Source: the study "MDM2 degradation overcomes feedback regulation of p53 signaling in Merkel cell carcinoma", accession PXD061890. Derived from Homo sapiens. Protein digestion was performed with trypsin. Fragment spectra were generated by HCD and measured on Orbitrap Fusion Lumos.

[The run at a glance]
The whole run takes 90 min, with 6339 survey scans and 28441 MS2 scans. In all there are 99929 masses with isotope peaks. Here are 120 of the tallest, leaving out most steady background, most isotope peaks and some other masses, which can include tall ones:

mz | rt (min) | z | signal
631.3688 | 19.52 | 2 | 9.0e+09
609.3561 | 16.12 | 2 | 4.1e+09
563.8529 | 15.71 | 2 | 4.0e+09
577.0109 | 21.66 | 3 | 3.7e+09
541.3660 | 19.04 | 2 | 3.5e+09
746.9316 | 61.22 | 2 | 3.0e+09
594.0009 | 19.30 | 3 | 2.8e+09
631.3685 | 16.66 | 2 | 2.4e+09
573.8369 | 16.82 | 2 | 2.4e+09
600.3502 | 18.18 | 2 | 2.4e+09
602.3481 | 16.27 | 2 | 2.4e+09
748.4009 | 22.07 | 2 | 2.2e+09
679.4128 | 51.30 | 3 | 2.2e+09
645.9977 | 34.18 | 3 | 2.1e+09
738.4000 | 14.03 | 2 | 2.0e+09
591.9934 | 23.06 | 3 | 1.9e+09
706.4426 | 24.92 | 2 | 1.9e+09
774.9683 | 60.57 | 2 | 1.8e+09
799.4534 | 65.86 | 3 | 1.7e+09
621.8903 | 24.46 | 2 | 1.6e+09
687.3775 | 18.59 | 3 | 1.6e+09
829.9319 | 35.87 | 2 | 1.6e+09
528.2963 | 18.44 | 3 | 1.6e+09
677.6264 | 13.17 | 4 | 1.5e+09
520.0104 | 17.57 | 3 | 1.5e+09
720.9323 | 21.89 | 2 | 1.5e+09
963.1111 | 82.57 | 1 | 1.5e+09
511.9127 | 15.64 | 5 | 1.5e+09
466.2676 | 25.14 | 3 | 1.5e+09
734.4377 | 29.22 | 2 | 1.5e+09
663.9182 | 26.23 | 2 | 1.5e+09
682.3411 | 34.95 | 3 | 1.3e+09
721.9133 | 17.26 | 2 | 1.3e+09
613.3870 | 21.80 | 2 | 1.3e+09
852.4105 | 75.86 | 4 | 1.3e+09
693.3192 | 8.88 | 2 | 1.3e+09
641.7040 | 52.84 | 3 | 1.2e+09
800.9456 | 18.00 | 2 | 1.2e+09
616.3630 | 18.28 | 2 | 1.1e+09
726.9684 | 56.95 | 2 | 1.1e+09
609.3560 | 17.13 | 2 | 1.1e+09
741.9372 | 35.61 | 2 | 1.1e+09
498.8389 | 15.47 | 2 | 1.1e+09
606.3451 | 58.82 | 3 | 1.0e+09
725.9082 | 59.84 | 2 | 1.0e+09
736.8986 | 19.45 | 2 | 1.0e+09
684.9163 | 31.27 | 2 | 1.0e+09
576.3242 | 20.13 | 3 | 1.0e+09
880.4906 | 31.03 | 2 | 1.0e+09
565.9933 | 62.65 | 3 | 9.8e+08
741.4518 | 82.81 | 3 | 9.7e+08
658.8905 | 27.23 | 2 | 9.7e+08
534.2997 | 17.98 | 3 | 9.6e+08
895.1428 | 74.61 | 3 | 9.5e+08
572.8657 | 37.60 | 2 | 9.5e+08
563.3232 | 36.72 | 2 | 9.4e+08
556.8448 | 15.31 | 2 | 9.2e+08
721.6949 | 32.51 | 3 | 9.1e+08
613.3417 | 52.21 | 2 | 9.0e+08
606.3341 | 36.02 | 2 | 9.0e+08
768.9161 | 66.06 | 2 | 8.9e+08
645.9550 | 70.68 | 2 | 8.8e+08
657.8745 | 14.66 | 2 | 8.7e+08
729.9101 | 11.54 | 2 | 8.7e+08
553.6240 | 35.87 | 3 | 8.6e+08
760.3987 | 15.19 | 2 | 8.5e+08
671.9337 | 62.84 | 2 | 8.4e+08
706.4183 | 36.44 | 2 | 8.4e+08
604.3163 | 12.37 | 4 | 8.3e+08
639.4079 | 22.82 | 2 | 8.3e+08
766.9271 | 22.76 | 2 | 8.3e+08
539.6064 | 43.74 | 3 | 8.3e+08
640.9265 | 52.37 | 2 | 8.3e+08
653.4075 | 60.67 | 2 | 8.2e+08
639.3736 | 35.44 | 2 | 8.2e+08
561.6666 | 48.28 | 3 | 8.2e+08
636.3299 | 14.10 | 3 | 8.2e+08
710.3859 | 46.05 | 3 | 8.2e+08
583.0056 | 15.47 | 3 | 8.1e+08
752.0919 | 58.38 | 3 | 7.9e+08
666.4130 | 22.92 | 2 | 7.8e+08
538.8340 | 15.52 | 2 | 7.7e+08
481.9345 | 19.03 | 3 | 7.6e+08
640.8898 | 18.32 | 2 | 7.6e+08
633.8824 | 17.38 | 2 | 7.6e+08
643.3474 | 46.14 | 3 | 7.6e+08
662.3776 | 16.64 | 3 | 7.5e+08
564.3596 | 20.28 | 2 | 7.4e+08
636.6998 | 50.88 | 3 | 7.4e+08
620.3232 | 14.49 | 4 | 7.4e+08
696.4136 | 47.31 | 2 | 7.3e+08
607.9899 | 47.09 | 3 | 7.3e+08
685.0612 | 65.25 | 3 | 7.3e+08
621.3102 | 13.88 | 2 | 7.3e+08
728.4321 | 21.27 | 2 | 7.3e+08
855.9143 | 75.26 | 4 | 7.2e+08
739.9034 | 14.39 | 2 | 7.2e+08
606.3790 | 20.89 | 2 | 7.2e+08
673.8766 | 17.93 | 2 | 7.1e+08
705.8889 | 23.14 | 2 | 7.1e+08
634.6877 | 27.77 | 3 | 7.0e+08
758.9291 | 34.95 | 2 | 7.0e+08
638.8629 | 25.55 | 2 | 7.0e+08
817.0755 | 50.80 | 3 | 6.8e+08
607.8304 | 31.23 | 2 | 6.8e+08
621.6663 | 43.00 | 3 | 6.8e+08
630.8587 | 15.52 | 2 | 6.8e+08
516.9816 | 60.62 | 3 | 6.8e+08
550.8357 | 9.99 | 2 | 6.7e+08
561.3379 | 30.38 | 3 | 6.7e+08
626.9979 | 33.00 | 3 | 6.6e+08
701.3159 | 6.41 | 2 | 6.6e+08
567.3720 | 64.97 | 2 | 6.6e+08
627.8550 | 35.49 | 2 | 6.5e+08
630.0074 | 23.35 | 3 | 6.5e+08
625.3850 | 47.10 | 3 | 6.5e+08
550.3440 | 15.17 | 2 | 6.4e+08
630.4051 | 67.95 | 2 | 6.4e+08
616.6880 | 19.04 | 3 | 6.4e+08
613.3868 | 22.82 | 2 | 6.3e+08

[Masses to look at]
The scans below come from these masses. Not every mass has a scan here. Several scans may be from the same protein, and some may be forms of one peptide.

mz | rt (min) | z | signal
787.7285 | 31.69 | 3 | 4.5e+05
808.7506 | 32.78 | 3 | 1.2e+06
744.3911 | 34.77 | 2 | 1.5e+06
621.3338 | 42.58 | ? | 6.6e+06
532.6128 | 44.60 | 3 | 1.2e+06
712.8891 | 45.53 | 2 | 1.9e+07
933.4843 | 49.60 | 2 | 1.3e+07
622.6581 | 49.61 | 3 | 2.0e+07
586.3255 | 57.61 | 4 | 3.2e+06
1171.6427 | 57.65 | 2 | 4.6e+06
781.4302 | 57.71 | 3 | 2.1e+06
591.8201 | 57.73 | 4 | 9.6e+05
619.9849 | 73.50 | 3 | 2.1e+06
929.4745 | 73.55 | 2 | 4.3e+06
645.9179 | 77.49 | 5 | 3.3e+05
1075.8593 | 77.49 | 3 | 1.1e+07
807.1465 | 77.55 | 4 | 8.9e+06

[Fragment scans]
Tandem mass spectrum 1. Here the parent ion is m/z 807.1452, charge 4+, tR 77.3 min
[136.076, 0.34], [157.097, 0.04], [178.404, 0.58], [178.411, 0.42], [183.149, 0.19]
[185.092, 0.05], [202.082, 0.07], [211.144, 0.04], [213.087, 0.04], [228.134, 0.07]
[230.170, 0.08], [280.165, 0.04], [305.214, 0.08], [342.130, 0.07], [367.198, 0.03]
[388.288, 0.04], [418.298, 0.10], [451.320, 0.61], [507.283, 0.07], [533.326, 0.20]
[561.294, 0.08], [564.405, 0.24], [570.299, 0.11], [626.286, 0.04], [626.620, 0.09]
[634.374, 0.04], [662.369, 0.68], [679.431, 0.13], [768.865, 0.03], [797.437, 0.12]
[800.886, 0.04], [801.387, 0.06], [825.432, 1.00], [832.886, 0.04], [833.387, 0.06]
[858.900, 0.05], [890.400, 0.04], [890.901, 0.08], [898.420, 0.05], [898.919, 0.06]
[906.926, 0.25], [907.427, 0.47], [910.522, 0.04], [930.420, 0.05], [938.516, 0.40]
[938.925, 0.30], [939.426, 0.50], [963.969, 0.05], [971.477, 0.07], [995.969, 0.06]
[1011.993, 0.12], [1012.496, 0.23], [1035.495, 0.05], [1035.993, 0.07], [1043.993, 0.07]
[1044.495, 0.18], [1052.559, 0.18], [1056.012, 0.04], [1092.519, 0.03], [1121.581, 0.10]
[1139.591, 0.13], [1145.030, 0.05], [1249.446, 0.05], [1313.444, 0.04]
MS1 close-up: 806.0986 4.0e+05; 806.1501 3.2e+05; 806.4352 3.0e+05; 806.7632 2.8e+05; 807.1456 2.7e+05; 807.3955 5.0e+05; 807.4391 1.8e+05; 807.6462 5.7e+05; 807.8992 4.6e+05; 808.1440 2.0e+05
Candidates, best first:
1) (tmtpro)-LDEYLNSPLPDEIDENSM(ox)EDIK(tmtpro) + a sodium ion in place of a proton (+21.982 Da) (site open), probable, 90%
Protein: Chloride intracellular channel protein 4 (CLIC4, Q9Y696)
Peak annotations: 451.320 is y1 | 564.405 is y2 | 679.431 is y3 | 832.886 is y11 2+ | 890.400 is y12 2+ | 938.925 is y13 2+ | 1043.993 is y15 2+ | 418.298 is b1 | 533.326 is b2 | 662.369 is b3 | 825.432 is b4 | 938.516 is b5 | 1052.559 is b6 | 1139.591 is b7 | 800.886 is y11-CH4SO 2+ | 906.926 is y13-CH4SO 2+ | 930.420 is y13-NH3 2+ | 1011.993 is y15-CH4SO 2+ | 1121.581 is b7-H2O | 634.374 is a3 | 797.437 is a4 | 910.522 is a5 | 157.097 is internal SP-CO | 183.149 is internal PL-CO | 185.092 is internal SP | 202.082 is internal NS | 211.144 is internal PL | 213.087 is internal PD | 228.134 is internal LN | 342.130 is internal PDE | 136.076 is imm. Y | 305.214 is tag ion | 801.387 is y11-CH4SO 2+ 13C | 833.387 is y11 2+ 13C | 907.427 is y13-CH4SO 2+ 13C | 939.426 is y13 2+ 13C | 1012.496 is y15-CH4SO 2+ 13C | 1044.495 is y15 2+ 13C

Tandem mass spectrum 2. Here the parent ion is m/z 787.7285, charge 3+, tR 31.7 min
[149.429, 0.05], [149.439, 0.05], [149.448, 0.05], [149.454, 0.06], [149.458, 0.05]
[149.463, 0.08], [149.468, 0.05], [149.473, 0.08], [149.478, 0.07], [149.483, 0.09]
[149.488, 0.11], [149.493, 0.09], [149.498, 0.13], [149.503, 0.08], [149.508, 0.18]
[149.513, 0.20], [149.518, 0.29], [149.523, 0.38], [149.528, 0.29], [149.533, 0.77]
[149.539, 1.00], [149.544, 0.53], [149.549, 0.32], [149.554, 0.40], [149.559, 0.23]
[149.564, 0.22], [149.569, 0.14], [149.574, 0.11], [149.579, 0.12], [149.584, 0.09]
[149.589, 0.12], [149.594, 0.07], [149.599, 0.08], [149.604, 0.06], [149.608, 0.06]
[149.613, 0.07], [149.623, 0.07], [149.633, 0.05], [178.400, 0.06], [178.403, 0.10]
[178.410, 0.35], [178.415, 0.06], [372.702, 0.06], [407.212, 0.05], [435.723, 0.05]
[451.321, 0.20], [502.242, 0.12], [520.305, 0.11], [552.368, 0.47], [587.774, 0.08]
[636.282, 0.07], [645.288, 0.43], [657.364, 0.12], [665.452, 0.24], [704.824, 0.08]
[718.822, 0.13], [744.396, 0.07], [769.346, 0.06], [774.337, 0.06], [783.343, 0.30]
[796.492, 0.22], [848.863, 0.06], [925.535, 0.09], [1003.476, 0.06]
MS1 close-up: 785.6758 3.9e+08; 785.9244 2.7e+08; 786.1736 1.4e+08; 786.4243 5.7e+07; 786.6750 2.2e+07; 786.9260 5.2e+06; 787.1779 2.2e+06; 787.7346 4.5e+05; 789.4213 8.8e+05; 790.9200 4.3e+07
Candidates, best first:
1) (tmtpro)-SQHSSGN(deam)GNDFEMITK(tmtpro), probable, 95%
Protein: Translocation protein SEC62 (SEC62, Q99442)
Peak annotations: 451.321 is y1 | 552.368 is y2 | 665.452 is y3 | 796.492 is y4 | 925.535 is y5 | 520.305 is b2 | 657.364 is b3 | 744.396 is b4 | 372.702 is b4 2+ | 1003.476 is b7 | 502.242 is b7 2+ | 587.774 is b9 2+ | 645.288 is b10 2+ | 718.822 is b11 2+ | 783.343 is b12 2+ | 848.863 is b13 2+ | 407.212 is b5-H2O 2+ | 435.723 is b6-H2O 2+ | 636.282 is b10-H2O 2+ | 774.337 is b12-H2O 2+

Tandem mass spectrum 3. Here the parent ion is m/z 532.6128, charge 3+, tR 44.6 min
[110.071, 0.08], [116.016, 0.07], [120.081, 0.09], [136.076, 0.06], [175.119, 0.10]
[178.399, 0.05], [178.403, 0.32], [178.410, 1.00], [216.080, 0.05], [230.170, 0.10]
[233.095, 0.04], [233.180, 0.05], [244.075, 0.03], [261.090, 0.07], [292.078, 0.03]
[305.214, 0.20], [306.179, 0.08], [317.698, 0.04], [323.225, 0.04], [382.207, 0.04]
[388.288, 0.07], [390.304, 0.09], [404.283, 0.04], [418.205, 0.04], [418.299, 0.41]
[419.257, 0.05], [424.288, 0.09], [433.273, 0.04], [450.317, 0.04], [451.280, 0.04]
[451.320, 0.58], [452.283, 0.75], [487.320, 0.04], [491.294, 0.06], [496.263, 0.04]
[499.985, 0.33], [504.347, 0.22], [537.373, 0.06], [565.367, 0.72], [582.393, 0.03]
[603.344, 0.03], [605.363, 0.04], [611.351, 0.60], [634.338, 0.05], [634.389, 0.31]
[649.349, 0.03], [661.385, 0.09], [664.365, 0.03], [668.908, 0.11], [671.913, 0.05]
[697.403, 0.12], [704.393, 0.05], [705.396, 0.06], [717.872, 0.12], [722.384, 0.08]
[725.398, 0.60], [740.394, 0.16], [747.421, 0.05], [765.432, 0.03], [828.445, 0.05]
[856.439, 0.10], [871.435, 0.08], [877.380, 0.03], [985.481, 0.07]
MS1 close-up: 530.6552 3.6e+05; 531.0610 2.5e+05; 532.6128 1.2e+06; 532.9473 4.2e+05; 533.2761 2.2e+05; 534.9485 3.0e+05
Candidates, best first:
1) (tmtpro)-FIC(cam)MEC(cam)K(tmtpro), secure, 99%
Protein: Histone-lysine N-methyltransferase NSD3 (NSD3, Q9BZ95)
Peak annotations: 451.320 is y1 | 611.351 is y2 | 306.179 is y2 2+ | 740.394 is y3 | 871.435 is y4 | 452.283 is b1 | 565.367 is b2 | 725.398 is b3 | 856.439 is b4 | 985.481 is b5 | 722.384 is y3-H2O | 424.288 is a1 | 537.373 is a2 | 697.403 is a3 | 828.445 is a4 | 233.095 is internal ME-CO | 261.090 is internal ME | 292.078 is internal C(cam)M | 120.081 is imm. F | 305.214 is tag ion

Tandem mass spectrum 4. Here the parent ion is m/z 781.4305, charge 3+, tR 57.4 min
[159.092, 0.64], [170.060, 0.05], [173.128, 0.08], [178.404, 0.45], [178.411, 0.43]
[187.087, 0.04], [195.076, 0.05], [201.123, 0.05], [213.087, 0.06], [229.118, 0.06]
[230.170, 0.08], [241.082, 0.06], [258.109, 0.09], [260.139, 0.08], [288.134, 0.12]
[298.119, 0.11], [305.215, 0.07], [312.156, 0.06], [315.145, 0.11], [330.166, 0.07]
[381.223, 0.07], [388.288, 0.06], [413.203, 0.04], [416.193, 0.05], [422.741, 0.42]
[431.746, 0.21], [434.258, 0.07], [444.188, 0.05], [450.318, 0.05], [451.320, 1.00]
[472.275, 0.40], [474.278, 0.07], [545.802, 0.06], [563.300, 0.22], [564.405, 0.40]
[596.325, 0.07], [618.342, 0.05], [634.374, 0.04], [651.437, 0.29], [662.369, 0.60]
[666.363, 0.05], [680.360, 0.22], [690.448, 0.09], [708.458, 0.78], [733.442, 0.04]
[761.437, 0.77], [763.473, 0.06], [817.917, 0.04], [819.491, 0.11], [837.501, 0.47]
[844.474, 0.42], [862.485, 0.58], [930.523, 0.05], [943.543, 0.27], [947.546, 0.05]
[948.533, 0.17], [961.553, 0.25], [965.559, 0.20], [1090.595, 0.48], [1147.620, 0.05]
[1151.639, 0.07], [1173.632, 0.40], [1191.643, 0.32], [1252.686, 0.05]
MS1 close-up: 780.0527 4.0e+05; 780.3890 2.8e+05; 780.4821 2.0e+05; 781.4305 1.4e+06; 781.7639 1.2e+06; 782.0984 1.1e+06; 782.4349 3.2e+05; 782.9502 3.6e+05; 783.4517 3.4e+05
Candidates, best first:
1) (tmtpro)-EEVVTVETWQEGSLK(tmtpro), secure, 99%
Protein: Glutathione S-transferase P (GSTP1, P09211)
Peak annotations: 451.320 is y1 | 564.405 is y2 | 651.437 is y3 | 708.458 is y4 | 837.501 is y5 | 965.559 is y6 | 1151.639 is y7 | 1252.686 is y8 | 434.258 is b1 | 563.300 is b2 | 662.369 is b3 | 761.437 is b4 | 862.485 is b5 | 961.553 is b6 | 1090.595 is b7 | 1191.643 is b8 | 690.448 is y4-H2O | 819.491 is y5-H2O | 947.546 is y6-H2O | 948.533 is y6-NH3 | 474.278 is y6-H2O 2+ | 844.474 is b5-H2O | 943.543 is b6-H2O | 1173.632 is b8-H2O | 634.374 is a3 | 733.442 is a4 | 173.128 is internal VT-CO | 201.123 is internal VT | 229.118 is internal EV | 258.109 is internal QE | 260.139 is internal TW-CO | 288.134 is internal TW | 312.156 is internal TVE-H2O | 315.145 is internal WQ | 330.166 is internal TVE | 416.193 is internal TWQ | 444.188 is internal WQE | 159.092 is imm. W | 305.215 is tag ion

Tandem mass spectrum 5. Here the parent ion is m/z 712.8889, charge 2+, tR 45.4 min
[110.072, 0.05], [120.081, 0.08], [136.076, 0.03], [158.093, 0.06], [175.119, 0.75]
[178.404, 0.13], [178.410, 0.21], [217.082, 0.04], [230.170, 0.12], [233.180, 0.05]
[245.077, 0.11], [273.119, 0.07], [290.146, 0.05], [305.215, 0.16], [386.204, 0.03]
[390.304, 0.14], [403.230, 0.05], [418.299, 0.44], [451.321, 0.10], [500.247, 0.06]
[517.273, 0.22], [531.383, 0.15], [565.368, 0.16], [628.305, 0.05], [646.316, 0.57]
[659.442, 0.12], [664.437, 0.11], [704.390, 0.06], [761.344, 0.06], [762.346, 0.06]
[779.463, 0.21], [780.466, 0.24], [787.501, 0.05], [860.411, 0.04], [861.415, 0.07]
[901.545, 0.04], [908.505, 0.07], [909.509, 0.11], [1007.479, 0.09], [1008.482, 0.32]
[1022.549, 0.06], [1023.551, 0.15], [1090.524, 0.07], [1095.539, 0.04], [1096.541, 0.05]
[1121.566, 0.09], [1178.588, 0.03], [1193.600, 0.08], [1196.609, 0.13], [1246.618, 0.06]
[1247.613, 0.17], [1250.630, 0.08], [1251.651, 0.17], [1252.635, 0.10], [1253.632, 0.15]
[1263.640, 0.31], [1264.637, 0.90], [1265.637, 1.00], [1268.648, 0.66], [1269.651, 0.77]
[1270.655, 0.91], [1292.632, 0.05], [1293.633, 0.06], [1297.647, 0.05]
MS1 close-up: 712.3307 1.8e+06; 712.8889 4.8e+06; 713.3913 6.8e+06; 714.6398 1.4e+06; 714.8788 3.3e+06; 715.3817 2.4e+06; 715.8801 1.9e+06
Candidates, best first:
1) (tmtpro)-LFVDENLDR, secure, 99%
Protein: Nucleolar protein 4-like (NOL4L, Q96MY1) (or a close relative)
Peak annotations: 175.119 is y1 | 290.146 is y2 | 403.230 is y3 | 517.273 is y4 | 646.316 is y5 | 761.344 is y6 | 860.411 is y7 | 1007.479 is y8 | 418.299 is b1 | 565.368 is b2 | 664.437 is b3 | 779.463 is b4 | 908.505 is b5 | 1022.549 is b6 | 158.093 is y1-NH3 | 273.119 is y2-NH3 | 386.204 is y3-NH3 | 500.247 is y4-NH3 | 628.305 is y5-H2O | 390.304 is a1 | 120.081 is imm. F | 305.215 is tag ion

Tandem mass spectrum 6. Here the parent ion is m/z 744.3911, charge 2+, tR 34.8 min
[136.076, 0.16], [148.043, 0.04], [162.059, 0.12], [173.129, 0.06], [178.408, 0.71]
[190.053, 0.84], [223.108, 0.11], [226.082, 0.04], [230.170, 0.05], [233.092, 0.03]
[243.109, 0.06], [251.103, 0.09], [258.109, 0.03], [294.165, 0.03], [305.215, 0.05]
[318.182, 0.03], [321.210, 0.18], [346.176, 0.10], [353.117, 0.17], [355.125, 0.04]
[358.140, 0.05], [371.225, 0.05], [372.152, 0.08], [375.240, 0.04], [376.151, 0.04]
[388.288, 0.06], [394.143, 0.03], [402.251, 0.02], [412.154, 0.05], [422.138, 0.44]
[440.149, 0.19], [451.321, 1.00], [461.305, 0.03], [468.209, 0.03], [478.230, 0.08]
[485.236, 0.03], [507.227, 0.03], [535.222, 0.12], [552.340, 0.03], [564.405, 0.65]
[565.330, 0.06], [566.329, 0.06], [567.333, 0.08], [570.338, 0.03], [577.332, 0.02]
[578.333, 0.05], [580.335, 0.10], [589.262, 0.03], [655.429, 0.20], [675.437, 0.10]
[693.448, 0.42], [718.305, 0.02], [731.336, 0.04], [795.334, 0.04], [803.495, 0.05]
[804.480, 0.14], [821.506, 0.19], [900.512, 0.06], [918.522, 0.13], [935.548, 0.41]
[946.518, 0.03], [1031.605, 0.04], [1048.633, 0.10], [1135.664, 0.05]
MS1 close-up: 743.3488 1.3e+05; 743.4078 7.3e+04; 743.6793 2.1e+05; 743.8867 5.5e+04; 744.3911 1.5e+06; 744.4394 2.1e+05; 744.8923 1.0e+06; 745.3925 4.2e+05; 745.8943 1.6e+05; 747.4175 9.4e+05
Candidates, best first:
1) (ac)-M(ox)YSLNQEIK(tmtpro), secure, 99%
Protein: Dual specificity protein phosphatase 19 (DUSP19, Q8WTR2)
Peak annotations: 451.321 is y1 | 564.405 is y2 | 693.448 is y3 | 821.506 is y4 | 935.548 is y5 | 1048.633 is y6 | 1135.664 is y7 | 190.053 is b1 | 353.117 is b2 | 440.149 is b3 | 795.334 is b6 | 675.437 is y3-H2O | 803.495 is y4-H2O | 804.480 is y4-NH3 | 402.251 is y4-H2O 2+ | 918.522 is y5-NH3 | 1031.605 is y6-NH3 | 376.151 is b3-CH4SO | 422.138 is b3-H2O | 535.222 is b4-H2O | 731.336 is b6-CH4SO | 162.059 is a1 | 412.154 is a3 | 223.108 is internal YS-CO | 233.092 is internal YS-H2O | 243.109 is internal NQ | 251.103 is internal YS | 258.109 is internal QE | 372.152 is internal NQE | 478.230 is internal YSLN | 485.236 is internal LNQE | 136.076 is imm. Y | 305.215 is tag ion

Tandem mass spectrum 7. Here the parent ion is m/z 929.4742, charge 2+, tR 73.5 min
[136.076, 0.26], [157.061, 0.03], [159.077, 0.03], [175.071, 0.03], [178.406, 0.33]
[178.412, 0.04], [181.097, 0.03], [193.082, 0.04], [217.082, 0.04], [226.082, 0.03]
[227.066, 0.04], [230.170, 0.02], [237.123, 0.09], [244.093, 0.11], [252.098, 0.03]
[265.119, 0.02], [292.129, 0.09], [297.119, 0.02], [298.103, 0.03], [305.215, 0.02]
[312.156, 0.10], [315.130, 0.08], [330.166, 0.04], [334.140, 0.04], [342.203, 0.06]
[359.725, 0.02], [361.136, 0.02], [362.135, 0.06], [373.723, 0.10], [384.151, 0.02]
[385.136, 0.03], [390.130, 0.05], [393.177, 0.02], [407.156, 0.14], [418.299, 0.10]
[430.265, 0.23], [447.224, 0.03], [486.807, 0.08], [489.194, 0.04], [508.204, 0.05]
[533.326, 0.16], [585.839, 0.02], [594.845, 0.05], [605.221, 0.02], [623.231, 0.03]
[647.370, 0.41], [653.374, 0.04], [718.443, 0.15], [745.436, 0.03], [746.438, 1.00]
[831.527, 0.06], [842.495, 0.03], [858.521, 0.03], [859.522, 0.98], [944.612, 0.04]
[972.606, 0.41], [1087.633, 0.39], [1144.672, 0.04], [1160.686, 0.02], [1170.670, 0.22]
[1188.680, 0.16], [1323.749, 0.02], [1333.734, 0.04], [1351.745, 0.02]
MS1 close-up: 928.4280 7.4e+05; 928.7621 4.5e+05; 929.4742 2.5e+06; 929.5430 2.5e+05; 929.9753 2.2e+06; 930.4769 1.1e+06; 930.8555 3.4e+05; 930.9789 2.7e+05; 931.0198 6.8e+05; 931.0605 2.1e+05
Candidates, best first:
1) (tmtpro)-LDNVLLDTYQDASS, secure, 99%
Protein: O-phosphoseryl-tRNA(Sec) selenium transferase (SEPSECS, Q9HD40)
Peak annotations: 193.082 is y2 | 418.299 is b1 | 533.326 is b2 | 647.370 is b3 | 746.438 is b4 | 859.522 is b5 | 972.606 is b6 | 1087.633 is b7 | 1188.680 is b8 | 1351.745 is b9 | 175.071 is y2-H2O | 361.136 is y4-H2O | 489.194 is y5-H2O | 842.495 is b5-NH3 | 1170.670 is b8-H2O | 1333.734 is b9-H2O | 718.443 is a4 | 831.527 is a5 | 944.612 is a6 | 1160.686 is a8 | 1323.749 is a9 | 159.077 is internal AS | 217.082 is internal DT | 237.123 is internal TY-CO | 244.093 is internal QD | 265.119 is internal TY | 292.129 is internal YQ | 312.156 is internal LDT-H2O | 315.130 is internal QDA | 330.166 is internal LDT | 342.203 is internal LLD | 393.177 is internal TYQ | 407.156 is internal YQD | 508.204 is internal DTYQ | 136.076 is imm. Y | 305.215 is tag ion

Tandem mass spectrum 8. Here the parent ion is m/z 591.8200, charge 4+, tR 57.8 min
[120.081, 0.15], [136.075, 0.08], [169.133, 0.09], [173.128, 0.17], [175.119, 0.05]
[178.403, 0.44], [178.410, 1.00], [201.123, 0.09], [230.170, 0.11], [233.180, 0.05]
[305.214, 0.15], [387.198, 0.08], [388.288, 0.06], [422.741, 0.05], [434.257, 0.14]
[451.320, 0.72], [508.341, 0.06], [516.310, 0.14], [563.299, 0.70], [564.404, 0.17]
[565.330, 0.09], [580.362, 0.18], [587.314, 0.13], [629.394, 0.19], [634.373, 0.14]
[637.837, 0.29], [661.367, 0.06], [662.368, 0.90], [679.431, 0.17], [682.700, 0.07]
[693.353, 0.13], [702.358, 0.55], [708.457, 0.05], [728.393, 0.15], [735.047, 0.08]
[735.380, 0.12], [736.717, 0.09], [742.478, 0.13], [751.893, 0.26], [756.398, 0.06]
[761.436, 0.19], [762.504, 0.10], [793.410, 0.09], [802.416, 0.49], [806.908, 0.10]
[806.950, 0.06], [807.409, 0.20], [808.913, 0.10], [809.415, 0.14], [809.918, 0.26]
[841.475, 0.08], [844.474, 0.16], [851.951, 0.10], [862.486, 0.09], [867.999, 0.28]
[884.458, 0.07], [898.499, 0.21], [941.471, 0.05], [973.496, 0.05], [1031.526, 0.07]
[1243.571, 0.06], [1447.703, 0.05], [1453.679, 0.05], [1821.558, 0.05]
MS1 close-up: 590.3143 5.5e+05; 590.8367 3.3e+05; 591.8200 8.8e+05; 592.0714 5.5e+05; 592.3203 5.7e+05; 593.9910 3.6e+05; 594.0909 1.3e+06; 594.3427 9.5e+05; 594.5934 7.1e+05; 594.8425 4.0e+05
Compared with scan 4, this peptide measures about 21.98 Da heavier. Shared peaks include that scan's b1, b2, b3, b4, b5, y1, y2 and y4.
Candidates, best first:
1) (tmtpro)-EEVVTVETWQEGSLK(tmtpro) + a sodium ion in place of a proton (+21.982 Da) (site open), probable, 90%
Protein: Glutathione S-transferase P (GSTP1, P09211)
Peak annotations: 451.320 is y1 | 564.404 is y2 | 708.457 is y4 | 587.314 is y7 2+ | 637.837 is y8 2+ | 702.358 is y9 2+ | 751.893 is y10 2+ | 802.416 is y11 2+ | 851.951 is y12 2+ | 434.257 is b1 | 563.299 is b2 | 662.368 is b3 | 761.436 is b4 | 862.486 is b5 | 841.475 is y5-H2O | 693.353 is y9-H2O 2+ | 793.410 is y11-H2O 2+ | 844.474 is b5-H2O | 634.373 is a3 | 173.128 is internal VT-CO | 201.123 is internal VT | 305.214 is tag ion

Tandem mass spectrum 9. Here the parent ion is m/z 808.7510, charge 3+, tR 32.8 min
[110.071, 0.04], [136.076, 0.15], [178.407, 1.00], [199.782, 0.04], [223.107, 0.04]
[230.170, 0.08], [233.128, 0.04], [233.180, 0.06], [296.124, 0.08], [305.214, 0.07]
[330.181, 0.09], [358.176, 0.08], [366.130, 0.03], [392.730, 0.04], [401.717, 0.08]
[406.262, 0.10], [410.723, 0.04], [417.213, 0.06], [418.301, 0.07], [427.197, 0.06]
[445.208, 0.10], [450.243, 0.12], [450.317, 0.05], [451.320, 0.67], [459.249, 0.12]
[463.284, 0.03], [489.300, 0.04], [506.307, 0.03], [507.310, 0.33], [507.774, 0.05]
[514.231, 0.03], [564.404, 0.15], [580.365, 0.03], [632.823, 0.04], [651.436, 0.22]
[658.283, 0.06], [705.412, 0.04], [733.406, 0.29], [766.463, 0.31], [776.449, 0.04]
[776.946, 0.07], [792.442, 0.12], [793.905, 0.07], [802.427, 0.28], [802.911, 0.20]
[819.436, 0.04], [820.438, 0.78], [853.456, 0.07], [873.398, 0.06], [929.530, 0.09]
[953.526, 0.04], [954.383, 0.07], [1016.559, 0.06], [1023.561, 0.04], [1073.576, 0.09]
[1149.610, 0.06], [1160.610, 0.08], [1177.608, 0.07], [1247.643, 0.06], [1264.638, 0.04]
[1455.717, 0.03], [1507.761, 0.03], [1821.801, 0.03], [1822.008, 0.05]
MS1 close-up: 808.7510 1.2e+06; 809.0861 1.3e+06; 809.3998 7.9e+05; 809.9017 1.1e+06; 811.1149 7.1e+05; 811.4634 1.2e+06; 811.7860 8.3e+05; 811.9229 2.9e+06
Candidates, best first:
1) (tmtpro)-TTPESPPYSSGSYDSIK(tmtpro), secure, 99%
Protein: Nucleolar protein 4-like (NOL4L, Q96MY1)
Peak annotations: 451.320 is y1 | 564.404 is y2 | 651.436 is y3 | 766.463 is y4 | 929.530 is y5 | 1016.559 is y6 | 1073.576 is y7 | 1160.610 is y8 | 1247.643 is y9 | 1507.761 is y11 | 802.911 is y12 2+ | 406.262 is b1 | 507.310 is b2 | 733.406 is b4 | 820.438 is b5 | 1177.608 is b8 | 1264.638 is b9 | 793.905 is y12-H2O 2+ | 489.300 is b2-H2O | 802.427 is b5-H2O | 705.412 is a4 | 792.442 is a5 | 1149.610 is a8 | 358.176 is internal PPY | 366.130 is internal SYD | 445.208 is internal SPPY | 136.076 is imm. Y | 305.214 is tag ion

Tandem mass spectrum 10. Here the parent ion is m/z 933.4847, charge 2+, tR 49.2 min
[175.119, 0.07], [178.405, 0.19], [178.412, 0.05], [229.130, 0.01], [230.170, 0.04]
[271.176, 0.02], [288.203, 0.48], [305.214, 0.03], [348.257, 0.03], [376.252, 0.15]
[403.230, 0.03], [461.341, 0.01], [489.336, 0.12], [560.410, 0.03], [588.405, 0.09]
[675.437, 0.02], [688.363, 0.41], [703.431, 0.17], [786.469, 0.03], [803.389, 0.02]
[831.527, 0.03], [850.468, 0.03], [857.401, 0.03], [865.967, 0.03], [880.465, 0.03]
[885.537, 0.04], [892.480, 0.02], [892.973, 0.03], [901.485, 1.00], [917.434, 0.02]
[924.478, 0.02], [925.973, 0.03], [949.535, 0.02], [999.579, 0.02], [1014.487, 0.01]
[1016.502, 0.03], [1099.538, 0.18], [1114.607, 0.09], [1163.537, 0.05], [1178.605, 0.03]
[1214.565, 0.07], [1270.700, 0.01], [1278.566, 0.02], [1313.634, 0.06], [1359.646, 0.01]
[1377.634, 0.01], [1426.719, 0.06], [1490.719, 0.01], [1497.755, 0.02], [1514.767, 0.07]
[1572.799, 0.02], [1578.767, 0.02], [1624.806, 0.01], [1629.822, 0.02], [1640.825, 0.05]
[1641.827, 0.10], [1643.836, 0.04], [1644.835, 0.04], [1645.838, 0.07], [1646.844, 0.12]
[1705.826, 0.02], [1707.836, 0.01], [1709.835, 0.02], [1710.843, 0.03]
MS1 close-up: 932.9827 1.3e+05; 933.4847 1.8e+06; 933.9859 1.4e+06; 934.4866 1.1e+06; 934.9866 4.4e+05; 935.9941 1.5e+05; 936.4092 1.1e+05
Candidates, best first:
1) (tmtpro)-ALVDM(ox)VNDGVEDLR, secure, 99%
Protein: Glutathione S-transferase P (GSTP1, P09211)
Peak annotations: 175.119 is y1 | 288.203 is y2 | 403.230 is y3 | 688.363 is y6 | 803.389 is y7 | 917.434 is y8 | 1016.502 is y9 | 1163.537 is y10 | 1278.566 is y11 | 1377.634 is y12 | 1490.719 is y13 | 376.252 is b1 | 489.336 is b2 | 588.405 is b3 | 703.431 is b4 | 850.468 is b5 | 949.535 is b6 | 1178.605 is b8 | 1578.767 is b12 | 271.176 is y2-NH3 | 1099.538 is y10-CH4SO | 1214.565 is y11-CH4SO | 1313.634 is y12-CH4SO | 1426.719 is y13-CH4SO | 786.469 is b5-CH4SO | 885.537 is b6-CH4SO | 999.579 is b7-CH4SO | 1114.607 is b8-CH4SO | 1270.700 is b10-CH4SO | 1514.767 is b12-CH4SO | 348.257 is a1 | 461.341 is a2 | 560.410 is a3 | 675.437 is a4 | 901.485 is parent-CH4SO 2+ | 924.478 is parent-H2O 2+ | 305.214 is tag ion

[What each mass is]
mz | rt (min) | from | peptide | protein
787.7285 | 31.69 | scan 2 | (tmtpro)-SQHSSGN(deam)GNDFEMITK(tmtpro) | SEC62
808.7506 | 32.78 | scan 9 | (tmtpro)-TTPESPPYSSGSYDSIK(tmtpro) | NOL4L
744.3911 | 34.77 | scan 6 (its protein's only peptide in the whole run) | (ac)-M(ox)YSLNQEIK(tmtpro) | DUSP19 (rests on one peptide)
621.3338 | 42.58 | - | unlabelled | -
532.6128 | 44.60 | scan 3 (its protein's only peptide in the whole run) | (tmtpro)-FIC(cam)MEC(cam)K(tmtpro) | NSD3 (rests on one peptide)
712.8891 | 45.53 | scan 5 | (tmtpro)-LFVDENLDR | NOL4L (or a close relative)
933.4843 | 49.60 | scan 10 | (tmtpro)-ALVDM(ox)VNDGVEDLR | GSTP1
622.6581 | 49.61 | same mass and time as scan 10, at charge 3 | (tmtpro)-ALVDM(ox)VNDGVEDLR | GSTP1
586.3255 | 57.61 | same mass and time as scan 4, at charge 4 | (tmtpro)-EEVVTVETWQEGSLK(tmtpro) | GSTP1
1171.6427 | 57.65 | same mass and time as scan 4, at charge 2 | (tmtpro)-EEVVTVETWQEGSLK(tmtpro) | GSTP1
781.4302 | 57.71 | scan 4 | (tmtpro)-EEVVTVETWQEGSLK(tmtpro) | GSTP1
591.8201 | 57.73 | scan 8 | (tmtpro)-EEVVTVETWQEGSLK(tmtpro), carrying a sodium ion in place of a proton (+21.982 Da) at an undetermined site | GSTP1
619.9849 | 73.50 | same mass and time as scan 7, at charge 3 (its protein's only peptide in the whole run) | (tmtpro)-LDNVLLDTYQDASS | SEPSECS (rests on one peptide)
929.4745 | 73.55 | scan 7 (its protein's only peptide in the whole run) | (tmtpro)-LDNVLLDTYQDASS | SEPSECS (rests on one peptide)
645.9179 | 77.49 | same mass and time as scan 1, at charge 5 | (tmtpro)-LDEYLNSPLPDEIDENSM(ox)EDIK(tmtpro) + a sodium ion in place of a proton (+21.982 Da) (site open) | CLIC4
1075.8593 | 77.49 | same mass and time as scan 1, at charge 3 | (tmtpro)-LDEYLNSPLPDEIDENSM(ox)EDIK(tmtpro) + a sodium ion in place of a proton (+21.982 Da) (site open) | CLIC4
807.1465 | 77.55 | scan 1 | (tmtpro)-LDEYLNSPLPDEIDENSM(ox)EDIK(tmtpro), carrying a sodium ion in place of a proton (+21.982 Da) at an undetermined site | CLIC4

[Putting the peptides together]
- Scans 4, 8 and 10: 2 peptides of Glutathione S-transferase P (GSTP1, P09211). These scans cover residues 31-45 and 88-101 of its 210 residues.
- Scans 5 and 9: 2 peptides of Nucleolar protein 4-like (NOL4L, Q96MY1). These scans cover residues 126-142 and 196-204 of its 436 residues. 1 of the peptides could also come from a close relative.